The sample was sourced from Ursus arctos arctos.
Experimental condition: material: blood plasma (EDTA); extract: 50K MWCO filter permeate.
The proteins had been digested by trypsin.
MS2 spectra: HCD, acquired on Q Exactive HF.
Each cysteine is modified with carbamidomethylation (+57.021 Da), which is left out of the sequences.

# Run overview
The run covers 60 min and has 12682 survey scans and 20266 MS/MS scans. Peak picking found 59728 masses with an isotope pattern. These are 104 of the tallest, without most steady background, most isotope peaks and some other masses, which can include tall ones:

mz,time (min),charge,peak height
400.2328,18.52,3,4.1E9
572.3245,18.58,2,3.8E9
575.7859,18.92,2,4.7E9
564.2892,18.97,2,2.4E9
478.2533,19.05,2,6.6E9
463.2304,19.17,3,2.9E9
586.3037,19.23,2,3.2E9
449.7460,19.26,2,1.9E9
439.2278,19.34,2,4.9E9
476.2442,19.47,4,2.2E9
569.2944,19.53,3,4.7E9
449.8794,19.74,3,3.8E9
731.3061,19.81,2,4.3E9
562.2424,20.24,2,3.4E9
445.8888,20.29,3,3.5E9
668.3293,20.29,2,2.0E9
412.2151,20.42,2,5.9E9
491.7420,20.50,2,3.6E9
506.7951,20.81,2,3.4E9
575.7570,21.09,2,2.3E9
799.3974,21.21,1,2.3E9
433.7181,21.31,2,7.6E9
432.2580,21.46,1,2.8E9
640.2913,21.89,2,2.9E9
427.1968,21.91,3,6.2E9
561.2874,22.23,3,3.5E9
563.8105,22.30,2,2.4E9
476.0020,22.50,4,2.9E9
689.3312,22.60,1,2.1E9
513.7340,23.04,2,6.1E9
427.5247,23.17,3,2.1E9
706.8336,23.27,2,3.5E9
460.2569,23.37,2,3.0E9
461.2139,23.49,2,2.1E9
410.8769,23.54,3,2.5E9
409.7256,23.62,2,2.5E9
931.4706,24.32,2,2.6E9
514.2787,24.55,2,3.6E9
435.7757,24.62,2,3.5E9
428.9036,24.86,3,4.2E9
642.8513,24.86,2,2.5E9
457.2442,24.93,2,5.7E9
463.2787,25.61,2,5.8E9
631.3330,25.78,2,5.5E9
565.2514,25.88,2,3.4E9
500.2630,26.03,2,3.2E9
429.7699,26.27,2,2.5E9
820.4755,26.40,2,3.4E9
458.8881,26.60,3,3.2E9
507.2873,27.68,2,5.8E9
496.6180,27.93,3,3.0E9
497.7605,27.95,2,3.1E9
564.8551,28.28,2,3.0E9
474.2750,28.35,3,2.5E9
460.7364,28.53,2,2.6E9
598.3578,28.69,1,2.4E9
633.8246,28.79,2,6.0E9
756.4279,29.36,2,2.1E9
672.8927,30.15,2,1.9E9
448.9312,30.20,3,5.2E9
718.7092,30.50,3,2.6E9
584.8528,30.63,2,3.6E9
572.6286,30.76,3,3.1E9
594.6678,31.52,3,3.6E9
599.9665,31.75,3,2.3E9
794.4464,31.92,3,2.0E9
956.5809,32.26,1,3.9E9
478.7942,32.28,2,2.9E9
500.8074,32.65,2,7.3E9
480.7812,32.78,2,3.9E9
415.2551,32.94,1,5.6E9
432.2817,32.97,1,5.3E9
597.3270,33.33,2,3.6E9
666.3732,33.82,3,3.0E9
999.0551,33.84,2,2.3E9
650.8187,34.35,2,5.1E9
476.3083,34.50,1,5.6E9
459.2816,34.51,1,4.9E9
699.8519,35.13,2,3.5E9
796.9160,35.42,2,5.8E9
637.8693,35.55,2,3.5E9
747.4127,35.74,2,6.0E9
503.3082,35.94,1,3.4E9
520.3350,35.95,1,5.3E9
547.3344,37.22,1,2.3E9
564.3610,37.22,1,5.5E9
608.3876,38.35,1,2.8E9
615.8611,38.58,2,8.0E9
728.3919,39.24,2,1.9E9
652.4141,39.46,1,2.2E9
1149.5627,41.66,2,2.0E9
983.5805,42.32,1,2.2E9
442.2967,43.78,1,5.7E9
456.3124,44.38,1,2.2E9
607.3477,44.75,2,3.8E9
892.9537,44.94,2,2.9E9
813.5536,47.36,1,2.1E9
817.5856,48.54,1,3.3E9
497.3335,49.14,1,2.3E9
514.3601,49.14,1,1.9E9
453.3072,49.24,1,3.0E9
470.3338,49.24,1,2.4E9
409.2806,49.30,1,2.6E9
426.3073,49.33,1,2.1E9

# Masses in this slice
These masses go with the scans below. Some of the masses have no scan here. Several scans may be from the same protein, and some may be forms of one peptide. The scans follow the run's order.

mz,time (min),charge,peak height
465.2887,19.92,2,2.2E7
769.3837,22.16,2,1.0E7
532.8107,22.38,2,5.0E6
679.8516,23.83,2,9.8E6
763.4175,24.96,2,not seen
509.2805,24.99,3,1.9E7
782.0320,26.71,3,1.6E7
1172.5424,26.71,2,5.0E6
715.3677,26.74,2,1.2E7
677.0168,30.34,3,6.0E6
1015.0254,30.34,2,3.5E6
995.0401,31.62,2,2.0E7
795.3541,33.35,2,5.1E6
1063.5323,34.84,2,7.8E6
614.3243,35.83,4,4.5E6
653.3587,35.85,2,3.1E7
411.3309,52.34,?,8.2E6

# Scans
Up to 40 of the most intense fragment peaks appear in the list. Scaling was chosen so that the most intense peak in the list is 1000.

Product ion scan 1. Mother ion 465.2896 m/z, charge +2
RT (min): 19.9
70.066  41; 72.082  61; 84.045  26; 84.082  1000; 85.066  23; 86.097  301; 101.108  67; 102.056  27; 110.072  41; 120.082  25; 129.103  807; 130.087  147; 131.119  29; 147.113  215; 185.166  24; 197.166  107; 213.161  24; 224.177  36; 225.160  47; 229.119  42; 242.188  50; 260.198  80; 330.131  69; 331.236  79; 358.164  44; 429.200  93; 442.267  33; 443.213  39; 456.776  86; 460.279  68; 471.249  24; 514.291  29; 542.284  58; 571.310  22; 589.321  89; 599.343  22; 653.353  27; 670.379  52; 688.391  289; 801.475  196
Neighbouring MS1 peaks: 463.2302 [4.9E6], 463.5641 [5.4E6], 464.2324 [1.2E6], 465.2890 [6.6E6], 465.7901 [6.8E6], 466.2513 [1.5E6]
Candidate: KLVEEALK (99%)
Source protein: Apolipoprotein B (APOB, A0A452SJS0, Ursus americanus)
Peak identities: 72.082 (imm. V), 84.045 (imm. E-H2O), 84.082 (imm. K-NH3), 86.097 (imm. L/I), 101.108 (a1), 102.056 (imm. E), 129.103 (y1-H2O), 130.087 (y1-NH3), 147.113 (y1), 185.166 (int(LV-CO)), 213.161 (int(LV)), 224.177 (b2-H2O), 225.160 (b2-NH3), 229.119 (int(VE)), 242.188 (b2), 260.198 (y2), 330.131 (int(EEA)), 331.236 (y3), 358.164 (int(VEE)), 429.200 (int(VEEA)), 442.267 (y4-H2O), 443.213 (int(EEAL)), 456.776 (precursor-NH3^2), 460.279 (y4), 471.249 (int(LVEE)), 571.310 (y5-H2O), 589.321 (y5), 599.343 (b5), 653.353 (b6-NH3), 670.379 (b6), 688.391 (y6), 801.475 (y7)

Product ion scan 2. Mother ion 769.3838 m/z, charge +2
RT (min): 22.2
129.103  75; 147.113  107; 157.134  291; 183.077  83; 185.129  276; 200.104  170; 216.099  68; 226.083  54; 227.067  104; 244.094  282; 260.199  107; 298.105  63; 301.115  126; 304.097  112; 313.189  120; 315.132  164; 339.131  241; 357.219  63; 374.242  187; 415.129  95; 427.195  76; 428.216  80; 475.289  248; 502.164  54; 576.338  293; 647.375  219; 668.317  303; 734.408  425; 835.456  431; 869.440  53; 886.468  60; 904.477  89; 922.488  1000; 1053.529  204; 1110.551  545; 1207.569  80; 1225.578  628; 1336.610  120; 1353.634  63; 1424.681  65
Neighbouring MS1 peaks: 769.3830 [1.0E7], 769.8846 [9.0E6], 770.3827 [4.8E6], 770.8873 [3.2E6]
Candidate: IAQDGMSTSATTNLK (99%)
Source protein: Apolipoprotein B (APOB, A0A452SJS0, Ursus americanus)
Peak identities: 129.103 (y1-H2O), 147.113 (y1), 157.134 (a2), 185.129 (b2), 200.104 (int(AQ)), 216.099 (int(TN)), 244.094 (int(QD)), 260.199 (y2), 301.115 (int(QDG)), 304.097 (int(DGM)), 313.189 (b3), 315.132 (int(AQD)), 357.219 (y3-NH3), 374.242 (y3), 428.216 (b4), 475.289 (y4), 576.338 (y5), 647.375 (y6), 668.317 (y13-H2O^2), 734.408 (y7), 835.456 (y8), 904.477 (y9-H2O), 922.488 (y9), 1053.529 (y10), 1110.551 (y11), 1207.569 (y12-H2O), 1225.578 (y12), 1336.610 (y13-NH3), 1353.634 (y13), 1424.681 (y14)

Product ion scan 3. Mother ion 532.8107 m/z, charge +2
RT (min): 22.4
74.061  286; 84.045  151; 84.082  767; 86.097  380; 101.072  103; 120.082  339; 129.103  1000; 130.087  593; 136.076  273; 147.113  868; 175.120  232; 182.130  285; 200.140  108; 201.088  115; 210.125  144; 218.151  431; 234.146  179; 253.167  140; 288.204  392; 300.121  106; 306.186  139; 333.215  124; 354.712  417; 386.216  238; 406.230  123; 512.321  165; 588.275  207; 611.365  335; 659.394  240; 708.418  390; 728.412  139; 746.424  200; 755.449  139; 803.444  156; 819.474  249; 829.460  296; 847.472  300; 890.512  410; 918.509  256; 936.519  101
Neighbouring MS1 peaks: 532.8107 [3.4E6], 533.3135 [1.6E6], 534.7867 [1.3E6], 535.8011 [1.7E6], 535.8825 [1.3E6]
Candidate: LREIFSTAK (99%)
Source protein: Apolipoprotein B (APOB, A0A452SJS0, Ursus americanus)
Peak identities: 74.061 (imm. T), 84.045 (imm. E-H2O), 84.082 (imm. K-NH3), 86.097 (imm. L/I), 120.082 (imm. F), 129.103 (y1-H2O), 130.087 (y1-NH3), 147.113 (y1), 200.140 (y2-H2O), 218.151 (y2), 253.167 (b2-NH3), 406.230 (y4), 512.321 (b4), 659.394 (b5), 728.412 (b6-H2O), 746.424 (b6), 819.474 (a7), 829.460 (b7-H2O), 847.472 (b7), 890.512 (a8), 918.509 (b8)

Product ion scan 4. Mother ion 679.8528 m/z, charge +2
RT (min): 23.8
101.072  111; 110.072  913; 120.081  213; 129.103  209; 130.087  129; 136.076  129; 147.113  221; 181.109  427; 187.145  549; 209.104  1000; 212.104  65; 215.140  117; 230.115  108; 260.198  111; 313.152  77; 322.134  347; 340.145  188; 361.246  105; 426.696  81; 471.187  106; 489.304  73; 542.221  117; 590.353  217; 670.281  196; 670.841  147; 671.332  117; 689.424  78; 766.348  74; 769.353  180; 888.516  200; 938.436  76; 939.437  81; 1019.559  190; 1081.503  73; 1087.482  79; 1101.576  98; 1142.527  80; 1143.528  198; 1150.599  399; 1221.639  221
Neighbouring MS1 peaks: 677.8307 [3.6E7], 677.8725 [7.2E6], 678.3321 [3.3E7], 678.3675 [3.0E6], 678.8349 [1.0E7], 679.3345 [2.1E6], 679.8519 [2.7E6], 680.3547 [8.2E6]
Candidate: HAMMAQVTQTLK (99%)
Source protein: Apolipoprotein B (APOB, A0A452SJS0, Ursus americanus)
Peak identities: 101.072 (imm. Q), 110.072 (imm. H), 129.103 (y1-H2O), 130.087 (y1-NH3), 147.113 (y1), 181.109 (a2), 187.145 (int(TL-CO)), 209.104 (b2), 212.104 (int(TQ-H2O)), 215.140 (int(TL)), 230.115 (int(TQ)), 260.198 (y2), 322.134 (b3-H2O), 340.145 (b3), 361.246 (y3), 426.696 (b8-H2O^2), 471.187 (b4), 489.304 (y4), 542.221 (b5), 590.353 (y5), 670.281 (b6), 670.841 (precursor-H2O^2), 671.332 (precursor-NH3^2), 689.424 (y6), 769.353 (b7), 888.516 (y8), 1019.559 (y9), 1081.503 (b10-H2O), 1150.599 (y10), 1221.639 (y11)

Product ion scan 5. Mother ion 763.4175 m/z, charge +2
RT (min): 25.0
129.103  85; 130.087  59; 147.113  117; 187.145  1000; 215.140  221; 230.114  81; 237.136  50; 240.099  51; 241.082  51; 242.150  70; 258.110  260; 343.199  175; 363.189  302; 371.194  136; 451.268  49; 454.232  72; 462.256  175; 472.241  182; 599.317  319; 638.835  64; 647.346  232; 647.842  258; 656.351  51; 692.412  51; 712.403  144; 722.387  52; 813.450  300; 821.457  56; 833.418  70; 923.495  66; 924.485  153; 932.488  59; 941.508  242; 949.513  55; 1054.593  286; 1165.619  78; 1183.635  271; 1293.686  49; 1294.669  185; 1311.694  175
Candidate: TIQELQTLHVSEK (99%)
Source protein: a variant or close relative of Apolipoprotein B (APOB, A0A452SJS0, Ursus americanus)
Peak identities: 129.103 (y1-H2O), 130.087 (y1-NH3), 147.113 (y1), 187.145 (a2), 215.140 (b2), 230.114 (int(QT)), 237.136 (int(HV)), 240.099 (int(QE-H2O)), 242.150 (int(IQ)), 258.110 (int(QE)), 343.199 (b3), 363.189 (y3), 371.194 (int(IQE)), 451.268 (int(TLHV)), 454.232 (b4-H2O), 462.256 (y4), 472.241 (b4), 599.317 (y5), 647.346 (y11-H2O^2), 647.842 (y11-NH3^2), 656.351 (y11^2), 712.403 (y6), 813.450 (y7), 923.495 (y8-H2O), 924.485 (y8-NH3), 941.508 (y8), 1054.593 (y9), 1165.619 (y10-H2O), 1183.635 (y10), 1293.686 (y11-H2O), 1294.669 (y11-NH3), 1311.694 (y11)

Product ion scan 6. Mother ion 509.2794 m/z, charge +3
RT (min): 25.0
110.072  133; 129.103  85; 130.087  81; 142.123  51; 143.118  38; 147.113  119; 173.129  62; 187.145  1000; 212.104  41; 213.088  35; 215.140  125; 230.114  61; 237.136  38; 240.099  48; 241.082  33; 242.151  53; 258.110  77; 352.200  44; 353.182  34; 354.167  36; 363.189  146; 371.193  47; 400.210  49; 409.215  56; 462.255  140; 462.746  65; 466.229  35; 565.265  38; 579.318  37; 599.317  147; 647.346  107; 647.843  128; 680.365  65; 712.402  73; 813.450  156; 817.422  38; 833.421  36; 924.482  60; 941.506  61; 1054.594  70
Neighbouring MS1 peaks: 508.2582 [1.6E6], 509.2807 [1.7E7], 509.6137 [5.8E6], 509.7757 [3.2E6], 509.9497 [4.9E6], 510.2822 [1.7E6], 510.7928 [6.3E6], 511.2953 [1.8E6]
The same neutral mass as scan 5, in a different charge state and at about the same time. Recurring here: scan 5's y1, y3, y4, y5, y6, y7, y8 and y9.
Candidate: TIQELQTLHVSEK (99%)
Source protein: a variant or close relative of Apolipoprotein B (APOB, A0A452SJS0, Ursus americanus)
Peak identities: 110.072 (imm. H), 129.103 (y1-H2O), 130.087 (y1-NH3), 147.113 (y1), 187.145 (a2), 212.104 (int(QT-H2O)), 215.140 (b2), 230.114 (int(QT)), 237.136 (int(HV)), 240.099 (int(QE-H2O)), 242.151 (int(IQ)), 258.110 (int(QE)), 352.200 (int(TLH)), 353.182 (int(IQE-H2O)), 363.189 (y3), 371.193 (int(IQE)), 462.255 (y4), 462.746 (y8-NH3^2), 599.317 (y5), 647.346 (y11-H2O^2), 647.843 (y11-NH3^2), 712.402 (y6), 813.450 (y7), 924.482 (y8-NH3), 941.506 (y8), 1054.594 (y9)

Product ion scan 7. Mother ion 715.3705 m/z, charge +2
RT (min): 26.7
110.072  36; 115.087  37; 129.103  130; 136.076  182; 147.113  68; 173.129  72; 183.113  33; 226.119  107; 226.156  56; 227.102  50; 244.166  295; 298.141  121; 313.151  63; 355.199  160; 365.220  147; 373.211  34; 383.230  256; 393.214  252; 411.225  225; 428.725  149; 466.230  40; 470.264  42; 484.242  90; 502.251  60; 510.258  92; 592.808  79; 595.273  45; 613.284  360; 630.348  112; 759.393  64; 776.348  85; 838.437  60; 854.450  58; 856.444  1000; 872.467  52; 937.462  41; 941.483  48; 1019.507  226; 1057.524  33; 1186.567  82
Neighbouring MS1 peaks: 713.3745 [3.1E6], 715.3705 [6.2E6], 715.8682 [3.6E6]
Candidate: [Gln->pyro-Glu]-QVSLYPEKEEPK (90%)
Source protein: Apolipoprotein B (APOB, A0A452SJS0, Ursus americanus)
Peak identities: 129.103 (y1-H2O), 136.076 (imm. Y), 147.113 (y1), 183.113 (a2), 226.156 (y2-H2O), 227.102 (int(PE)), 244.166 (y2), 298.141 (b3), 355.199 (y3-H2O), 373.211 (y3), 383.230 (a4), 393.214 (b4-H2O), 411.225 (b4), 428.725 (y7^2), 484.242 (y4-H2O), 502.251 (y4), 510.258 (y8^2), 613.284 (int(PEKEE)), 630.348 (y5), 759.393 (y6), 838.437 (y7-H2O), 856.444 (y7), 1019.507 (y8), 1057.524 (b9), 1186.567 (b10)

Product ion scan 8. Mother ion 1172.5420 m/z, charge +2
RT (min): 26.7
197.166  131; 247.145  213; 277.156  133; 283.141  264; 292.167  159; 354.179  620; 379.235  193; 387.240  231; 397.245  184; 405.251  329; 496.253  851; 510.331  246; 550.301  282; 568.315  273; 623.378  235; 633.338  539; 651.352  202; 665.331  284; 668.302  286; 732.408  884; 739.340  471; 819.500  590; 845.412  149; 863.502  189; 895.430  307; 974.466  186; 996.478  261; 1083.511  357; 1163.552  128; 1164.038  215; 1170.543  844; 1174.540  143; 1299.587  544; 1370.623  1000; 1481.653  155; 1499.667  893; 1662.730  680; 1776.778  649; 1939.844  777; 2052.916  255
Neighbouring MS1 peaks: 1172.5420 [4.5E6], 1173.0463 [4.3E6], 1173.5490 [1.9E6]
Candidate: KYIYNYEAESSTGVAGDSFSR (99%)
Source protein: a variant or close relative of Apolipoprotein B (APOB, A0A452SJS0, Ursus americanus)
Peak identities: 277.156 (int(YI)), 292.167 (b2), 387.240 (b3-H2O), 405.251 (b3), 496.253 (y4), 550.301 (b4-H2O), 568.315 (b4), 665.331 (b5-NH3), 668.302 (y6), 739.340 (y7), 895.430 (y9), 974.466 (b7), 996.478 (y10), 1083.511 (y11), 1164.038 (precursor-NH3^2), 1170.543 (y12), 1174.540 (b9), 1299.587 (y13), 1370.623 (y14), 1481.653 (y15-H2O), 1499.667 (y15), 1662.730 (y16), 1776.778 (y17), 1939.844 (y18), 2052.916 (y19)

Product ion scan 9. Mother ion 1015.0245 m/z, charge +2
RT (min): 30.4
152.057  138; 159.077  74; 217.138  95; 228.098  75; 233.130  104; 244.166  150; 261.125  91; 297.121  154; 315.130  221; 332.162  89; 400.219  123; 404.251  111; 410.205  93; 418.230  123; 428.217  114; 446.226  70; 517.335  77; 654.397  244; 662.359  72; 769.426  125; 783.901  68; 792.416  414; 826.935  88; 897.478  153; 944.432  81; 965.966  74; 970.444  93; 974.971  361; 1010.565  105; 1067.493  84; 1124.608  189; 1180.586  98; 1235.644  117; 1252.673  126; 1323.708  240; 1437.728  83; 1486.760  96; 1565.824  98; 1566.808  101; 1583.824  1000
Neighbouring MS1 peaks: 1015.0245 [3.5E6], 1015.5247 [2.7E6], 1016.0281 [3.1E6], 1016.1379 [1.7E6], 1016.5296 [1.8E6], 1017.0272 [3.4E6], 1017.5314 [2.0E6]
Candidate: ASSSLPYAQNLQDHLSGLK (99%)
Source protein: Apolipoprotein B (APOB, A0A452SJS0, Ursus americanus)
Peak identities: 159.077 (b2), 228.098 (b3-H2O), 233.130 (int(PY-CO)), 261.125 (int(PY)), 315.130 (b4-H2O), 332.162 (int(PYA)), 404.251 (y4), 418.230 (a5), 428.217 (b5-H2O), 446.226 (b5), 517.335 (y5), 654.397 (y6), 662.359 (y12^2), 769.426 (y7), 783.901 (y14-NH3^2), 792.416 (y14^2), 897.478 (y8), 1010.565 (y9), 1124.608 (y10), 1235.644 (y11-NH3), 1252.673 (y11), 1323.708 (y12), 1486.760 (y13), 1565.824 (y14-H2O), 1566.808 (y14-NH3), 1583.824 (y14)

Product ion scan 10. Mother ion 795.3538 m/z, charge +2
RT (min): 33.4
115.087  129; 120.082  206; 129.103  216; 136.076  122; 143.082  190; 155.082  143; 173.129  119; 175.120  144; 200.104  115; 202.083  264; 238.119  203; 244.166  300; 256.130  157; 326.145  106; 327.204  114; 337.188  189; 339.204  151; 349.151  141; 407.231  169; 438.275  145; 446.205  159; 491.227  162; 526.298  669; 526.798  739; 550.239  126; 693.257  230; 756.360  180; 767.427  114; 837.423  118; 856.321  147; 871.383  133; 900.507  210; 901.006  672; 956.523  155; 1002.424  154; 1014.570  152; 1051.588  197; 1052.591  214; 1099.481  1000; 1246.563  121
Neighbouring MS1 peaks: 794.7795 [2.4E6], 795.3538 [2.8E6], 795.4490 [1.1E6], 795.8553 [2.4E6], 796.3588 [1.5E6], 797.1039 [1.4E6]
Candidate: AASNFPMDFSDYPK (99%)
Source protein: Apolipoprotein B (APOB, A0A452SJS0, Ursus americanus)
Peak identities: 115.087 (a2), 120.082 (imm. F), 129.103 (y1-H2O), 136.076 (imm. Y), 143.082 (b2), 244.166 (y2), 326.145 (b4-H2O), 349.151 (int(SNF)), 407.231 (y3), 446.205 (int(SNFP)), 491.227 (b5), 550.239 (y9^2), 693.257 (int(PMDFSD)), 756.360 (y6), 871.383 (y7), 1002.424 (y8), 1099.481 (y9)

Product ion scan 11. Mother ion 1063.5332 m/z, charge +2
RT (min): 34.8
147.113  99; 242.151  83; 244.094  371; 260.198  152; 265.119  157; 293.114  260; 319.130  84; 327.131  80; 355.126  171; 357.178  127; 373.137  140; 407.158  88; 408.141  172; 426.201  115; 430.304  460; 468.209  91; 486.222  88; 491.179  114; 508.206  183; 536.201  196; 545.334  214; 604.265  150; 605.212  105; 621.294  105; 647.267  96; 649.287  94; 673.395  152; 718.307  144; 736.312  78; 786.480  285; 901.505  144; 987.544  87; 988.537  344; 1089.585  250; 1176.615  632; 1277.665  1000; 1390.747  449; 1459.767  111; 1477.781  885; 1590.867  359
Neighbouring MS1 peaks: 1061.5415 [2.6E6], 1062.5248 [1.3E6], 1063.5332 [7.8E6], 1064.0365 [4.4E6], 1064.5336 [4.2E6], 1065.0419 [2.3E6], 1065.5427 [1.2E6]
Candidate: YEDGALSLTSTSDLQDGIIK (99%)
Source protein: Apolipoprotein B (APOB, A0A452SJS0, Ursus americanus)
Peak identities: 147.113 (y1), 242.151 (int(LQ)), 244.094 (int(QD)), 260.198 (y2), 265.119 (a2), 293.114 (b2), 357.178 (int(DLQ)), 373.137 (int(EDGA)), 408.141 (b3), 430.304 (y4), 508.206 (a5), 536.201 (b5), 545.334 (y5), 621.294 (a6), 649.287 (b6), 673.395 (y6), 718.307 (b7-H2O), 736.312 (b7), 786.480 (y7), 901.505 (y8), 988.537 (y9), 1089.585 (y10), 1176.615 (y11), 1277.665 (y12), 1390.747 (y13), 1459.767 (y14-H2O), 1477.781 (y14), 1590.867 (y15)

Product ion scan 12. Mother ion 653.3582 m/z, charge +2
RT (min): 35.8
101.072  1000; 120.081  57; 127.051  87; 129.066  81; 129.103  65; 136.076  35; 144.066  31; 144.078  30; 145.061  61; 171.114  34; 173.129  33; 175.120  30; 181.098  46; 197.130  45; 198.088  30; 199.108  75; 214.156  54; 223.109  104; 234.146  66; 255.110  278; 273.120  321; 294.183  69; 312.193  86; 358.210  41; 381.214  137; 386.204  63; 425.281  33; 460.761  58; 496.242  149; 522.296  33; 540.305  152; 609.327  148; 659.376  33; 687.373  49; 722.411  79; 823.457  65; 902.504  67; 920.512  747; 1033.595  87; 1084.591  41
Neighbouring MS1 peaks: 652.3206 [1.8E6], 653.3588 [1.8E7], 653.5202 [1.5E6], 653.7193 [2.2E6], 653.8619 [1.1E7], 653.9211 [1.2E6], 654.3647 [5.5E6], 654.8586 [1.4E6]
Candidate: GSQLPTILDFSK (99%)
Source protein: Apolipoprotein B (APOB, A0A452SJS0, Ursus americanus)
Peak identities: 101.072 (imm. Q), 120.081 (imm. F), 127.051 (b2-H2O), 129.103 (y1-H2O), 145.061 (b2), 171.114 (int(PT-CO)), 181.098 (int(PT-H2O)), 199.108 (int(PT)), 234.146 (y2), 255.110 (b3-H2O), 273.120 (b3), 294.183 (int(LPT-H2O)), 312.193 (int(LPT)), 358.210 (a4), 381.214 (y3), 386.204 (b4), 460.761 (y8^2), 496.242 (y4), 540.305 (int(PTILD)), 609.327 (y5), 687.373 (int(PTILDF)), 722.411 (y6), 823.457 (y7), 902.504 (y8-H2O), 920.512 (y8), 1033.595 (y9)

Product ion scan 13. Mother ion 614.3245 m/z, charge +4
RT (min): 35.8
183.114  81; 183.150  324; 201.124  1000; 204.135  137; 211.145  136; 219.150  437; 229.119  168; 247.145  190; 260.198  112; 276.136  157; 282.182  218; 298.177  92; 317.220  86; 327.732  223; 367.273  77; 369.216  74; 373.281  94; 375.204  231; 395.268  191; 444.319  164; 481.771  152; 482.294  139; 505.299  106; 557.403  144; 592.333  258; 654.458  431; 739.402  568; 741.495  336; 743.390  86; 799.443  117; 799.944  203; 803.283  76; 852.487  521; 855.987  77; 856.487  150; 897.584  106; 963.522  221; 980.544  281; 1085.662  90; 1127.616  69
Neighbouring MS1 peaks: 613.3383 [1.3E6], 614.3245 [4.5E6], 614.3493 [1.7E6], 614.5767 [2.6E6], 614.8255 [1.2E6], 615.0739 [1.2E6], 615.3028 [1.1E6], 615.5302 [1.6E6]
Candidate: DLENCDHFKPISTGVSPLALIK (90%)
Source protein: Apolipoprotein B (APOB, A0A452SJS0, Ursus americanus)
Peak identities: 201.124 (a2), 229.119 (b2), 260.198 (y2), 282.182 (int(PLA)), 298.177 (int(PIS)), 327.732 (y6^2), 369.216 (int(SPLA)), 373.281 (y3), 395.268 (int(PLAL)), 444.319 (y4), 557.403 (y5), 654.458 (y6), 741.495 (y7), 897.584 (y9), 1085.662 (y11)
Another precursor seems to contribute: VFQLFSSTLGK, 2+, precursor 613.85. Ions: 204.135 (y2), 247.145 (b2), 317.220 (y3), 375.204 (b3), 505.299 (y5), 592.333 (y6), 739.402 (y7), 852.487 (y8), 980.544 (y9), 1127.616 (y10)

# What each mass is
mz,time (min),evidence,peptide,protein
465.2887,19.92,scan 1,KLVEEALK,APOB
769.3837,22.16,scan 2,IAQDGMSTSATTNLK,APOB
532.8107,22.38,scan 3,LREIFSTAK,APOB
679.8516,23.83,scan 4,HAMMAQVTQTLK,APOB
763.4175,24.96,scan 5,TIQELQTLHVSEK,a variant or close relative of APOB
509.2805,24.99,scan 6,TIQELQTLHVSEK,a variant or close relative of APOB
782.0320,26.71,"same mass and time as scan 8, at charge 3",KYIYNYEAESSTGVAGDSFSR,a variant or close relative of APOB
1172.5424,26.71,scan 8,KYIYNYEAESSTGVAGDSFSR,a variant or close relative of APOB
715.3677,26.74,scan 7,[Gln->pyro-Glu]-QVSLYPEKEEPK,APOB
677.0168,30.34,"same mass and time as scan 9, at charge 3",ASSSLPYAQNLQDHLSGLK,APOB
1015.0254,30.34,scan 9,ASSSLPYAQNLQDHLSGLK,APOB
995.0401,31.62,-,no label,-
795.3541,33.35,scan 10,AASNFPMDFSDYPK,APOB
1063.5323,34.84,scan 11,YEDGALSLTSTSDLQDGIIK,APOB
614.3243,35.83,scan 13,DLENCDHFKPISTGVSPLALIK,APOB
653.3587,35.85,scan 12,GSQLPTILDFSK,APOB
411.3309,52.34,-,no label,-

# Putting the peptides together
- Scans 1, 2, 3, 4, 5, 6, 7, 8, 9, 10, 11, 12 and 13: 12 peptides of Apolipoprotein B (APOB, A0A452SJS0, Ursus americanus) or of its close relatives.